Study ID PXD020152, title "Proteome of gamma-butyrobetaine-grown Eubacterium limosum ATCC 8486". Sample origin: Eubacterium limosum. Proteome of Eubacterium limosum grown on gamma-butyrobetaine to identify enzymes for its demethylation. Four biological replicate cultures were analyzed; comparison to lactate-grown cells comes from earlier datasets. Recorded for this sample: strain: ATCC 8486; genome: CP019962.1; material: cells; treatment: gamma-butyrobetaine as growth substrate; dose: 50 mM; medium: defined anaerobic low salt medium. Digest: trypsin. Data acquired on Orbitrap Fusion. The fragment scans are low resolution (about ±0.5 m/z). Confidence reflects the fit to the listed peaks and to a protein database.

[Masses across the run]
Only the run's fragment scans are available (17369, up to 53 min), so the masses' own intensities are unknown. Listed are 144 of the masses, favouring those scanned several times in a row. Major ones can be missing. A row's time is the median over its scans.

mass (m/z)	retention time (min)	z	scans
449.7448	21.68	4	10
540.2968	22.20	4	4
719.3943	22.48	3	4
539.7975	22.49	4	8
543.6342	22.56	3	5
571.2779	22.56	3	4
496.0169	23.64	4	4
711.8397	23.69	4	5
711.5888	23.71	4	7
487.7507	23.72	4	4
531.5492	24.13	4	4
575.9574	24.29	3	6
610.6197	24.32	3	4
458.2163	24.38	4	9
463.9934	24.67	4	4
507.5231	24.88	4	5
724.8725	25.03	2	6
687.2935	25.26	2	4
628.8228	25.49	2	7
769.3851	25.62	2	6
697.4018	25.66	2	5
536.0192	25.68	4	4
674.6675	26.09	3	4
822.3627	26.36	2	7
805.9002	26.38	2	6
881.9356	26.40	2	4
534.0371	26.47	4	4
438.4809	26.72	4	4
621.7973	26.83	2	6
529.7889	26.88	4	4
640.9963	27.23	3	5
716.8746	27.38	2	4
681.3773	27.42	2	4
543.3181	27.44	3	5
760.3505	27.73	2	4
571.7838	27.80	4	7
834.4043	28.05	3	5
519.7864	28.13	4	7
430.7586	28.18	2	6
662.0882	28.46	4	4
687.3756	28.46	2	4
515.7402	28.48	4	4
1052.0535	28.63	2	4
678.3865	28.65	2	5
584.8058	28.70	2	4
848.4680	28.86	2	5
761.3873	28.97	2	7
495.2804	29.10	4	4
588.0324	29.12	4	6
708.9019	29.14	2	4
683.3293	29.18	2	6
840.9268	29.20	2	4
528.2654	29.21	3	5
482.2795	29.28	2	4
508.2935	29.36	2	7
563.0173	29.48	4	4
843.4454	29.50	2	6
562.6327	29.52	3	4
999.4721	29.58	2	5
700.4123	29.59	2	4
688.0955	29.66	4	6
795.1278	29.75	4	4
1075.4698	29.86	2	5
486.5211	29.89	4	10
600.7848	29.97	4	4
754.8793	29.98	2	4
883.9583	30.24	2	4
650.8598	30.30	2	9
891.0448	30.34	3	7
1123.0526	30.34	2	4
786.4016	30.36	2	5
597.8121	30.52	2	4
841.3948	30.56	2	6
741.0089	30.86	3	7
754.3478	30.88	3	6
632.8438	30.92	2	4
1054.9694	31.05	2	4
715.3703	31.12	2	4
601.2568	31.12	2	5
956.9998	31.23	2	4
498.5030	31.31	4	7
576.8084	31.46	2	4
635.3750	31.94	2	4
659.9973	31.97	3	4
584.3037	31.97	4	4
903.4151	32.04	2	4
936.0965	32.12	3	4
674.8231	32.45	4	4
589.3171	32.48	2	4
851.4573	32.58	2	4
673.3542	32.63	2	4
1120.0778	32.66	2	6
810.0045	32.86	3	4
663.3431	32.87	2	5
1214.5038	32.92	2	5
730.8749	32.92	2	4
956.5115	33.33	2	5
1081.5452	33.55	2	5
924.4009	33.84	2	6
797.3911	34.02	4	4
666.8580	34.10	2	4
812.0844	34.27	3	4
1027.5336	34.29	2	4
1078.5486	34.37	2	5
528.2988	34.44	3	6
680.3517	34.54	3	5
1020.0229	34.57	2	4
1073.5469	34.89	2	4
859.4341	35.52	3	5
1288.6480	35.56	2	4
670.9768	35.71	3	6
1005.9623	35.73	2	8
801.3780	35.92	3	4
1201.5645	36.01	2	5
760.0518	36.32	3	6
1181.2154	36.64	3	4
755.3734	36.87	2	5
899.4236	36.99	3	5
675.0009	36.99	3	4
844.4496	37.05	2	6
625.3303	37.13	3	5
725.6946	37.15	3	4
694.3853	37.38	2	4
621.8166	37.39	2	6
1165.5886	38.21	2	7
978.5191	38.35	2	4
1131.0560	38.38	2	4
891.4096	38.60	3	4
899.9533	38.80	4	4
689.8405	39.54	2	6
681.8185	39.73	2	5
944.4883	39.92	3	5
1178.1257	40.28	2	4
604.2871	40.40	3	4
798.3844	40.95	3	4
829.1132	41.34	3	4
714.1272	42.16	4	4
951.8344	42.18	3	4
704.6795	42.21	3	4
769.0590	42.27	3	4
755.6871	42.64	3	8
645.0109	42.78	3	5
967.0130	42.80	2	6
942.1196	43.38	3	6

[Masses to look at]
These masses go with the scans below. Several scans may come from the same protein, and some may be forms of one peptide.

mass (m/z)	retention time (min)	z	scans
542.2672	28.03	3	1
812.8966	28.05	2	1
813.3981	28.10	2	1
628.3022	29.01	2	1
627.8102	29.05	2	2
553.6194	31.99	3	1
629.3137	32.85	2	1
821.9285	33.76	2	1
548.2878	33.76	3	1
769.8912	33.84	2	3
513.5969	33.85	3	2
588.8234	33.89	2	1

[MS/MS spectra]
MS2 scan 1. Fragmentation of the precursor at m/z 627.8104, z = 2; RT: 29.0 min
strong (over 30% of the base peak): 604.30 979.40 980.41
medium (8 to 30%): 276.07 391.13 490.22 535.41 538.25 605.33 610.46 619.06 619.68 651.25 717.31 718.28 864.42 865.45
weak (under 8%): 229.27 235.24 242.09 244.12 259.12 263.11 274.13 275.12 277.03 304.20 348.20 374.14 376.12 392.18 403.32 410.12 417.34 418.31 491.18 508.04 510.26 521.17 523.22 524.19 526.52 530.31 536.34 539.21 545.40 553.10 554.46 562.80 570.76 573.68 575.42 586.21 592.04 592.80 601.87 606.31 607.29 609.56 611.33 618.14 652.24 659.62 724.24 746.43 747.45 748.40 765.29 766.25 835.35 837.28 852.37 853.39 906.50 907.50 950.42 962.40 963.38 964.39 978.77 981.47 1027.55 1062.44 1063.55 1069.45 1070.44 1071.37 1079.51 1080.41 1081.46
Likeliest peptide: FQDFINSEVR
Confidence: high
Alternatives: -
Fragment ions: 259.12 = b2-NH3+, 274.13 = y2+, 276.07 = b2+, 374.14 = b3-NH3+, 391.13 = b3+, 392.18 = b3+ isotope, 403.32 = y3+, 490.22 = y4+, 491.18 = y4+ isotope, 510.26 = a4+, 538.25 = b4+, 539.21 = b4+ isotope, 604.30 = y5+, 605.33 = y5+ isotope, 619.06 = parent-H2O++, 619.68 = parent-NH3++, 651.25 = b5+, 652.24 = b5+ isotope, 717.31 = y6+, 718.28 = y6+ isotope, 765.29 = b6+, 766.25 = b6+ isotope, 835.35 = b7-NH3+, 852.37 = b7+, 853.39 = b7+ isotope, 864.42 = y7+, 865.45 = y7+ isotope, 962.40 = y8-NH3+, 979.40 = y8+, 980.41 = y8+ isotope, 1080.41 = b9+, 1081.46 = b9+ isotope

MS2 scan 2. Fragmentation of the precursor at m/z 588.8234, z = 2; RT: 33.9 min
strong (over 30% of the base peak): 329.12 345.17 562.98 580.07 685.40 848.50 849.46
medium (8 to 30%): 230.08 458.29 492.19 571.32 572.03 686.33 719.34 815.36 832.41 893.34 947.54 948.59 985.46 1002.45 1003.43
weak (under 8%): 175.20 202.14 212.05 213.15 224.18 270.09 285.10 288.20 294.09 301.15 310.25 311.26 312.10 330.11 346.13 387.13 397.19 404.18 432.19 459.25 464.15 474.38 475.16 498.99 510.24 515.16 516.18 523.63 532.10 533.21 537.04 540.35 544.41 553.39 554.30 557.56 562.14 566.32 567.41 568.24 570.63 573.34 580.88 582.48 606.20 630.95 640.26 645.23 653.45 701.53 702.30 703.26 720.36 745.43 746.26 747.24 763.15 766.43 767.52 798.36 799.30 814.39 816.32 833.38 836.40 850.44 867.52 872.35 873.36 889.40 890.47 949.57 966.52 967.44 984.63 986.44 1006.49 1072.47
Likeliest peptide: NDVYNLLGIR
Confidence: high
Alternatives: -
Fragment ions: 175.20 = y1+, 202.14 = a2+, 230.08 = b2+, 270.09 = y2-H2O+, 288.20 = y2+, 301.15 = a3+, 311.26 = b3-H2O+, 312.10 = b3-NH3+, 329.12 = b3+, 345.17 = y3+, 458.29 = y4+, 459.25 = y4+ isotope, 464.15 = a4+, 475.16 = b4-NH3+, 492.19 = b4+, 571.32 = y5+, 580.07 = parent-H2O++, 606.20 = b5+, 685.40 = y6+, 686.33 = y6+ isotope, 702.30 = b6-NH3+, 703.26 = b6-NH3+ isotope, 719.34 = b6+, 720.36 = b6+ isotope, 814.39 = b7-H2O+, 815.36 = b7-NH3+, 816.32 = b7-NH3+ isotope, 832.41 = b7+, 833.38 = b7+ isotope, 848.50 = y7+, 849.46 = y7+ isotope, 872.35 = b8-NH3+, 873.36 = b8-NH3+ isotope, 889.40 = b8+, 890.47 = b8+ isotope, 947.54 = y8+, 948.59 = y8+ isotope, 985.46 = b9-NH3+, 986.44 = b9-NH3+ isotope, 1002.45 = b9+, 1003.43 = b9+ isotope

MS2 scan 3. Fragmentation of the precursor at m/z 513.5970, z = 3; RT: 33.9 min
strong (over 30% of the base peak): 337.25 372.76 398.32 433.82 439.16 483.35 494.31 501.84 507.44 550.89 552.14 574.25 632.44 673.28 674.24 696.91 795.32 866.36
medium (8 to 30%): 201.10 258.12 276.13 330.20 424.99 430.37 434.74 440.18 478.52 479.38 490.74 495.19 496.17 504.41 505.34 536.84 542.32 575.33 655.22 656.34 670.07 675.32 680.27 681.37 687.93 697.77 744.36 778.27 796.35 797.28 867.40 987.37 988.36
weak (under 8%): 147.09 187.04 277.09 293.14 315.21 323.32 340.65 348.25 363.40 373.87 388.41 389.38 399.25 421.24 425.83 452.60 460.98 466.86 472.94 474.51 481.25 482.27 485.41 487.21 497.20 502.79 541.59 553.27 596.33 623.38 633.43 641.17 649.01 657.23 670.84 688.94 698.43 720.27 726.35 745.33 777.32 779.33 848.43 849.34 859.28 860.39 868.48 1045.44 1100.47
Likeliest peptide: LSFPEVADQLYEK
Confidence: high
Alternatives: -
Fragment ions: 147.09 = y1+, 201.10 = b2+, 258.12 = y2-H2O+, 276.13 = y2+, 330.20 = b3-H2O+, 337.25 = b6++, 340.65 = y5++, 348.25 = b3+, 372.76 = b7++, 398.32 = y6++, 430.37 = b8++, 433.82 = y7++, 439.16 = y3+, 440.18 = y3+ isotope, 483.35 = y8++, 494.31 = b9++, 507.44 = parent-H2O+++, 550.89 = b10++, 552.14 = y4+, 553.27 = y4+ isotope, 574.25 = b5+, 575.33 = b5+ isotope, 596.33 = y10++, 632.44 = b11++, 670.07 = y11++, 673.28 = b6+, 674.24 = b6+ isotope, 680.27 = y5+, 681.37 = y5+ isotope, 687.93 = b12-H2O++, 696.91 = b12++, 726.35 = b7-H2O+, 744.36 = b7+, 745.33 = b7+ isotope, 777.32 = y6-H2O+, 778.27 = y6-NH3+, 779.33 = y6-NH3+ isotope, 795.32 = y6+, 796.35 = y6+ isotope, 849.34 = y7-NH3+, 859.28 = b8+, 866.36 = y7+, 867.40 = y7+ isotope, 987.37 = b9+, 988.36 = b9+ isotope, 1100.47 = b10+

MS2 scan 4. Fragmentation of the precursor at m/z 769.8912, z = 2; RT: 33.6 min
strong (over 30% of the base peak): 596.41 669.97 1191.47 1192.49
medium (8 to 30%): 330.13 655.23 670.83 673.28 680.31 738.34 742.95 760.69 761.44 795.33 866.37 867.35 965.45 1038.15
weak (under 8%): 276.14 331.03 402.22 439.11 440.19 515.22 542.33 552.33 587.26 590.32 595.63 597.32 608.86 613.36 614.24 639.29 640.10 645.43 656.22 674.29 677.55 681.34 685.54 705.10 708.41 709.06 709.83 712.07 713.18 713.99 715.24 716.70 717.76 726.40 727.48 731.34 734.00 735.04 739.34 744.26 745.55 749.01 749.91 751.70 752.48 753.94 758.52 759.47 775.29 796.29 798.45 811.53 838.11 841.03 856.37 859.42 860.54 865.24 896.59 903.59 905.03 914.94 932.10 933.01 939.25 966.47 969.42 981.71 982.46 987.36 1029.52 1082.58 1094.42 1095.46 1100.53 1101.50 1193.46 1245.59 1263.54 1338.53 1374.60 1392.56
Same neutral mass as scan 3, in a different charge state and at about the same time. Recurring here: that scan's y2+, y3+, y4+, y5+, y6+, y7+, y10++ and y11++.
Likeliest peptide: LSFPEVADQLYEK
Confidence: high
Alternatives: -
Fragment ions: 276.14 = y2+, 330.13 = b3-H2O+, 439.11 = y3+, 440.19 = y3+ isotope, 552.33 = y4+, 596.41 = y10++, 655.23 = b6-H2O+, 656.22 = b6-H2O+ isotope, 669.97 = y11++, 673.28 = b6+, 674.29 = b6+ isotope, 680.31 = y5+, 681.34 = y5+ isotope, 726.40 = b7-H2O+, 744.26 = b7+, 760.69 = parent-H2O++, 795.33 = y6+, 796.29 = y6+ isotope, 859.42 = b8+, 860.54 = b8+ isotope, 866.37 = y7+, 867.35 = y7+ isotope, 965.45 = y8+, 966.47 = y8+ isotope, 969.42 = b9-H2O+, 987.36 = b9+, 1082.58 = b10-H2O+, 1094.42 = y9+, 1095.46 = y9+ isotope, 1100.53 = b10+, 1101.50 = b10+ isotope, 1191.47 = y10+, 1192.49 = y10+ isotope, 1245.59 = b11-H2O+, 1263.54 = b11+, 1338.53 = y11+, 1374.60 = b12-H2O+, 1392.56 = b12+

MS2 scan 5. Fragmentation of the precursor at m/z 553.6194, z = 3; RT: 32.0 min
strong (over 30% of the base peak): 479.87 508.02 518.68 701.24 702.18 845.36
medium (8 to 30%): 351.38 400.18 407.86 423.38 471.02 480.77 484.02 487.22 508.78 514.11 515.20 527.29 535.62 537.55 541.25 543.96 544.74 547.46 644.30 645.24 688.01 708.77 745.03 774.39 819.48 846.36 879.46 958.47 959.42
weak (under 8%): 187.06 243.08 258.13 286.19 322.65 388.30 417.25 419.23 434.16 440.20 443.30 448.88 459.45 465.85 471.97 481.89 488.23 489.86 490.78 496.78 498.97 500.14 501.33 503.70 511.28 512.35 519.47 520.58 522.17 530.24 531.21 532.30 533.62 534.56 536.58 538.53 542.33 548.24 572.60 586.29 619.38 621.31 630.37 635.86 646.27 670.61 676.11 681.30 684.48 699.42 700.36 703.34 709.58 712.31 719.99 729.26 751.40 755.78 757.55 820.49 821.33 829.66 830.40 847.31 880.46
Likeliest peptide: AVTM(ox)LIEAIGEDPQR
Confidence: high
Alternatives: -
Fragment ions: 351.38 = y6++, 400.18 = y3+, 407.86 = y7++, 419.23 = b4+, 423.38 = b8++, 479.87 = b9++, 508.02 = y9++ or b10++, 514.11 = b5-H2O+, 515.20 = y4+, 532.30 = b5+, 644.30 = y5+, 645.24 = b6+, 646.27 = b6+ isotope, 701.24 = y6+, 702.18 = y6+ isotope, 745.03 = y13++, 774.39 = b7+, 845.36 = b8+, 958.47 = b9+, 959.42 = b9+ isotope

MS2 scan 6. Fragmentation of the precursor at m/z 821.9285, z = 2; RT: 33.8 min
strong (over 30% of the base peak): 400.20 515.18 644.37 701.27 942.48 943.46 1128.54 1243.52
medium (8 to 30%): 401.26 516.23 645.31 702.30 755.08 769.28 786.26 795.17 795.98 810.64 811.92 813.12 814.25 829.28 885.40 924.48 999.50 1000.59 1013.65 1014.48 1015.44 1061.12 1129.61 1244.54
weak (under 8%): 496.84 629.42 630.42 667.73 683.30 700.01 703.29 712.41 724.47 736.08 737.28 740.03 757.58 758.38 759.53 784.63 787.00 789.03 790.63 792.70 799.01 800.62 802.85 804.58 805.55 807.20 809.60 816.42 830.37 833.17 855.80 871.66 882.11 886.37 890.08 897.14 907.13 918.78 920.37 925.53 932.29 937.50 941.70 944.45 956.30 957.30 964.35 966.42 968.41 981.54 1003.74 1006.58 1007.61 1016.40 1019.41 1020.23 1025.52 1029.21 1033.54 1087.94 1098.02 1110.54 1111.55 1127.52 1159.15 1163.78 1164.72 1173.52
Against scan 5, this peptide measures about 15.99 Da lighter. Recurring here: that scan's y3+, y4+, y5+ and y6+. Moved by the same mass: scan 5's b5+ to 516.23, b6+ to 629.42, b7+ to 758.38, b8+ to 829.28, b9+ to 942.48.
Likeliest peptide: AVTMLIEAIGEDPQR
Confidence: high
Alternatives: -
Fragment ions: 400.20 = y3+, 401.26 = y3+ isotope, 515.18 = y4+, 516.23 = b5+, 629.42 = b6+, 630.42 = b6+ isotope, 644.37 = y5+, 645.31 = y5+ isotope, 683.30 = y6-H2O+, 701.27 = y6+, 702.30 = y6+ isotope, 758.38 = b7+, 813.12 = parent-H2O++, 814.25 = y7+, 829.28 = b8+, 830.37 = b8+ isotope, 885.40 = y8+, 886.37 = y8+ isotope, 924.48 = b9-H2O+, 925.53 = b9-H2O+ isotope, 942.48 = b9+, 943.46 = b9+ isotope, 981.54 = b10-H2O+, 999.50 = b10+, 1000.59 = b10+ isotope, 1014.48 = y9+, 1015.44 = y9+ isotope, 1127.52 = y10+, 1128.54 = b11+, 1129.61 = b11+ isotope, 1243.52 = b12+, 1244.54 = b12+ isotope

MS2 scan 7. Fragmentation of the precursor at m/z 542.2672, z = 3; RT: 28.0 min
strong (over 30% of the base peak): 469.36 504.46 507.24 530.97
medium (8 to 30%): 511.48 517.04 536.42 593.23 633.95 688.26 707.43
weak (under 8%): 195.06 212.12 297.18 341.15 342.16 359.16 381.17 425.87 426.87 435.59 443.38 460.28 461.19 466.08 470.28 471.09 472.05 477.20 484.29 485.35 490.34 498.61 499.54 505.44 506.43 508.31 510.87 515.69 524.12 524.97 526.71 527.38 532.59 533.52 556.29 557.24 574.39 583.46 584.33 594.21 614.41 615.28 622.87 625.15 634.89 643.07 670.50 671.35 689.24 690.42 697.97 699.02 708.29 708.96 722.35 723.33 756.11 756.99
Likeliest peptide: NPFTLDSKEPDFSK
Confidence: high
Alternatives: -
Fragment ions: 381.17 = y3+, 425.87 = y7++, 469.36 = y8++, 504.46 = y13+++, 517.04 = b9++, 526.71 = y9++, 536.42 = parent-H2O+++, 583.46 = y10++, 593.23 = y5+, 594.21 = y5+ isotope, 622.87 = b11++, 633.95 = y11++, 688.26 = b6+, 689.24 = b6+ isotope, 707.43 = y12++, 722.35 = y6+, 723.33 = y6+ isotope, 756.11 = y13++

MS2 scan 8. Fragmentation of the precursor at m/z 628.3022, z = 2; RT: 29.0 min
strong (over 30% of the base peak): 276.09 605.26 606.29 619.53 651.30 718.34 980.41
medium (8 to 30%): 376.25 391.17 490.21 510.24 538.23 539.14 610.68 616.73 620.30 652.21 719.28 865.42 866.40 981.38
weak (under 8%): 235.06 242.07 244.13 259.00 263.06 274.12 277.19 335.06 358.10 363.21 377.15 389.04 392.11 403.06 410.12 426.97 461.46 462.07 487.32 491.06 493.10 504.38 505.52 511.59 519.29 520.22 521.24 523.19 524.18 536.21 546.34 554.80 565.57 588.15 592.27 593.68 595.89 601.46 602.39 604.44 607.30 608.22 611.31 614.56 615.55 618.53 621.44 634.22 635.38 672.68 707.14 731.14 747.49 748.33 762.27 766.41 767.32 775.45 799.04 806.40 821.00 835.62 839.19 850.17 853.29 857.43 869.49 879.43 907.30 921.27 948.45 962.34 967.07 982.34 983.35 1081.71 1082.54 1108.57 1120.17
Relative to scan 1, the neutral mass is about 0.98 Da heavier. Recurring here: that scan's b2+, b3+, b4+, b5+, y2+ and y4+.
Likeliest peptide: FQDFIN(deam)SEVR
Confidence: high
Alternatives: -
Fragment ions: 259.00 = b2-NH3+, 274.12 = y2+, 276.09 = b2+, 391.17 = b3+, 392.11 = b3+ isotope, 490.21 = y4+, 491.06 = y4+ isotope, 510.24 = a4+, 538.23 = b4+, 605.26 = y5+, 606.29 = y5+ isotope, 619.53 = parent-H2O++, 634.22 = b5-NH3+, 635.38 = b5-NH3+ isotope, 651.30 = b5+, 652.21 = b5+ isotope, 718.34 = y6+, 719.28 = y6+ isotope, 766.41 = b6+, 767.32 = b6+ isotope, 865.42 = y7+, 866.40 = y7+ isotope, 962.34 = y8-H2O+, 980.41 = y8+, 981.38 = y8+ isotope

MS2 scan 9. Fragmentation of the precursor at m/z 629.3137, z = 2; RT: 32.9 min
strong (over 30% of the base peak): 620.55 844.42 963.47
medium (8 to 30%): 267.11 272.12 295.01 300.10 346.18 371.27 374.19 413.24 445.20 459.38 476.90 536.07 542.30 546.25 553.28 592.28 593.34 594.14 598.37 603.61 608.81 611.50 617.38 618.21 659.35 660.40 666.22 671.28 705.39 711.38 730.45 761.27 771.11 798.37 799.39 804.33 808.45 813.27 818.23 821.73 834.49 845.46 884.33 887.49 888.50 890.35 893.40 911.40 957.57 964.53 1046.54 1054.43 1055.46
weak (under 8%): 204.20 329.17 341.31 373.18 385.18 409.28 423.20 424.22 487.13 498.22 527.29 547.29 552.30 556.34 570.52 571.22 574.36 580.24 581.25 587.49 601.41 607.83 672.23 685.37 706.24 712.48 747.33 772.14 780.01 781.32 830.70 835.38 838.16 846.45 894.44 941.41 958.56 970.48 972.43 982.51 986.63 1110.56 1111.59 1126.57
Likeliest peptide: MYEEIFAGIGK
Confidence: high
Alternatives: -
Fragment ions: 204.20 = y2+, 267.11 = a2+, 295.01 = b2+, 300.10 = y3-NH3+, 374.19 = y4+, 424.22 = b3+, 445.20 = y5+, 553.28 = b4+, 592.28 = y6+, 593.34 = y6+ isotope, 620.55 = parent-H2O++, 666.22 = b5+, 705.39 = y7+, 706.24 = y7+ isotope, 813.27 = b6+, 834.49 = y8+, 835.38 = y8+ isotope, 884.33 = b7+, 941.41 = b8+, 963.47 = y9+, 964.53 = y9+ isotope, 1054.43 = b9+, 1055.46 = b9+ isotope, 1126.57 = y10+

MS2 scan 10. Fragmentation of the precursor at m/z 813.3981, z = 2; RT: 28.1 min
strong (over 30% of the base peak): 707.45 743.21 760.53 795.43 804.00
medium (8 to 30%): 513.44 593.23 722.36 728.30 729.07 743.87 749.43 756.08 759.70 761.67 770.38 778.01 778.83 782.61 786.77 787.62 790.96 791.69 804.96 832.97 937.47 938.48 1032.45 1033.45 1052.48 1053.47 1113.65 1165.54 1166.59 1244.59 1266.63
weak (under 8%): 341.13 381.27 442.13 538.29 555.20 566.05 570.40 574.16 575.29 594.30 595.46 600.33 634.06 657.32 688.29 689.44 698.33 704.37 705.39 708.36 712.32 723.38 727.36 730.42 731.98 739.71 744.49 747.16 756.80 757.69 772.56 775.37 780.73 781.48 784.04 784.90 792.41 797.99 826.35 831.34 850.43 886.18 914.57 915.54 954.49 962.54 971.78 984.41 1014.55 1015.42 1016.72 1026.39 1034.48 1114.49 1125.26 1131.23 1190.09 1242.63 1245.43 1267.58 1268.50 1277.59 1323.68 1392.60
Likeliest peptide: NPFTLDSKEPDFSK isolated at M+1
Confidence: high
Alternatives: -
Fragment ions: 341.13 = b3-H2O+, 381.27 = y3+, 442.13 = b4-H2O+, 555.20 = b5-H2O+, 575.29 = y5-H2O+, 593.23 = y5+, 594.30 = y5+ isotope, 688.29 = b6+, 704.37 = y6-H2O+, 707.45 = y12++, 722.36 = y6+, 723.38 = y6+ isotope, 756.08 = y13++, 775.37 = b7+, 804.00 = parent-H2O++, 850.43 = y7+, 937.47 = y8+, 938.48 = y8+ isotope, 1014.55 = b9-H2O+, 1032.45 = b9+, 1033.45 = b9+ isotope, 1052.48 = y9+, 1053.47 = y9+ isotope, 1165.54 = y10+, 1166.59 = y10+ isotope, 1244.59 = b11+, 1245.43 = b11+ isotope, 1266.63 = y11+, 1267.58 = y11+ isotope

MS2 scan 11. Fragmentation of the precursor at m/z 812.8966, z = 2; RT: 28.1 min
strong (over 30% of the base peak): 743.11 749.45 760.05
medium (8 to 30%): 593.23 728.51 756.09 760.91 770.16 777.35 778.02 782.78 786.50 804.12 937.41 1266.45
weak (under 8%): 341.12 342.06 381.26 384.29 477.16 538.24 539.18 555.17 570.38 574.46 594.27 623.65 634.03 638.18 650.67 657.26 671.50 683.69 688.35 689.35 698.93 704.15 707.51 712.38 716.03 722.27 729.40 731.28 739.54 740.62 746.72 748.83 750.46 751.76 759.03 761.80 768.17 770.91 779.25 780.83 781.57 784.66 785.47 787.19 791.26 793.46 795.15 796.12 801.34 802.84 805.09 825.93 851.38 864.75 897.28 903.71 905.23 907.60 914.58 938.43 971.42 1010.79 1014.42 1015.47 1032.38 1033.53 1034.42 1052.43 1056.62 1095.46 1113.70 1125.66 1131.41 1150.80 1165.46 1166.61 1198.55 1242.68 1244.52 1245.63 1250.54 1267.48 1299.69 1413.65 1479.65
Same neutral mass as scan 7, at another charge and at about the same time. Shared peaks include that scan's b6+, y3+, y5+, y6+ and y13++.
Likeliest peptide: NPFTLDSKEPDFSK
Confidence: high
Alternatives: -
Fragment ions: 341.12 = b3-H2O+, 381.26 = y3+, 555.17 = b5-H2O+, 593.23 = y5+, 594.27 = y5+ isotope, 688.35 = b6+, 689.35 = b6+ isotope, 722.27 = y6+, 756.09 = y13++, 804.12 = parent-H2O++, 937.41 = y8+, 938.43 = y8+ isotope, 1014.42 = b9-H2O+, 1032.38 = b9+, 1033.53 = b9+ isotope, 1052.43 = y9+, 1165.46 = y10+, 1166.61 = y10+ isotope, 1244.52 = b11+, 1266.45 = y11+, 1267.48 = y11+ isotope

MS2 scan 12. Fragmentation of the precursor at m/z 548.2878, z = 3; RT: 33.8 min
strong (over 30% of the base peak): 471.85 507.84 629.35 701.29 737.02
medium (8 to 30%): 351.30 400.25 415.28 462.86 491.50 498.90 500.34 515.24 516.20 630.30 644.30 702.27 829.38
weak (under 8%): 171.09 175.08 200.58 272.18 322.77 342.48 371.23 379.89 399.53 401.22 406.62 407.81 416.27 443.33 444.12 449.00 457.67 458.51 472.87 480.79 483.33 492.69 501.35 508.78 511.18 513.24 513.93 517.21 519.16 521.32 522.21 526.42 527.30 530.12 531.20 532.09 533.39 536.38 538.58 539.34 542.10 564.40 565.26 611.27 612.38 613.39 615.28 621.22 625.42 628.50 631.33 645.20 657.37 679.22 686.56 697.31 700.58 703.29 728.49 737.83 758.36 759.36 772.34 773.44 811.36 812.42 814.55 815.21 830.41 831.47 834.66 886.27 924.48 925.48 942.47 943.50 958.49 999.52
The same neutral mass as scan 6, in a different charge state and at about the same time. Shared peaks include scan 6's b7+, b8+, b9+, b10+, y3+, y4+, y5+ and y6+.
Likeliest peptide: AVTMLIEAIGEDPQR
Confidence: high
Alternatives: -
Fragment ions: 272.18 = b3+, 351.30 = y6++, 400.25 = y3+, 401.22 = y3+ isotope, 407.81 = y7++, 415.28 = b8++, 443.33 = y8++, 462.86 = b9-H2O++, 471.85 = b9++, 491.50 = b10-H2O++, 498.90 = y9-H2O++, 500.34 = b10++, 507.84 = y9++, 515.24 = y4+, 564.40 = y10++, 629.35 = b6+, 630.30 = b6+ isotope, 644.30 = y5+, 645.20 = y5+ isotope, 686.56 = y12++, 701.29 = y6+, 702.27 = y6+ isotope, 737.02 = y13++, 758.36 = b7+, 759.36 = b7+ isotope, 829.38 = b8+, 830.41 = b8+ isotope, 942.47 = b9+, 943.50 = b9+ isotope, 999.52 = b10+

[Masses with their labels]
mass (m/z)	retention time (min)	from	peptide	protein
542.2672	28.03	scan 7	NPFTLDSKEPDFSK	nifJ
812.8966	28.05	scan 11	NPFTLDSKEPDFSK	nifJ
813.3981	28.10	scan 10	NPFTLDSKEPDFSK isolated at M+1	nifJ
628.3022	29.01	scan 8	FQDFIN(deam)SEVR	nifJ
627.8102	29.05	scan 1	FQDFINSEVR	nifJ
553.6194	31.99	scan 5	AVTM(ox)LIEAIGEDPQR	folE
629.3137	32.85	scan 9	MYEEIFAGIGK	folE
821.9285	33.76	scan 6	AVTMLIEAIGEDPQR	folE
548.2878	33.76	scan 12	AVTMLIEAIGEDPQR	folE
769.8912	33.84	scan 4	LSFPEVADQLYEK	nifJ
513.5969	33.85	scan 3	LSFPEVADQLYEK	nifJ
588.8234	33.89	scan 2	NDVYNLLGIR	folE

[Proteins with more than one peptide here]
- Scans 1, 3, 4, 7, 8, 10 and 11: 3 peptides of Pyruvate:ferredoxin oxidoreductase (nifJ, A0AAC9W427). These scans cover residues 1117-1140 and 1146-1158 of its 1178 residues.
- Scans 2, 5, 6, 9 and 12: 3 peptides of GTP cyclohydrolase 1 (folE, A0AAC9QUA1). These scans cover residues 9-23, 36-46 and 176-185 of its 186 residues.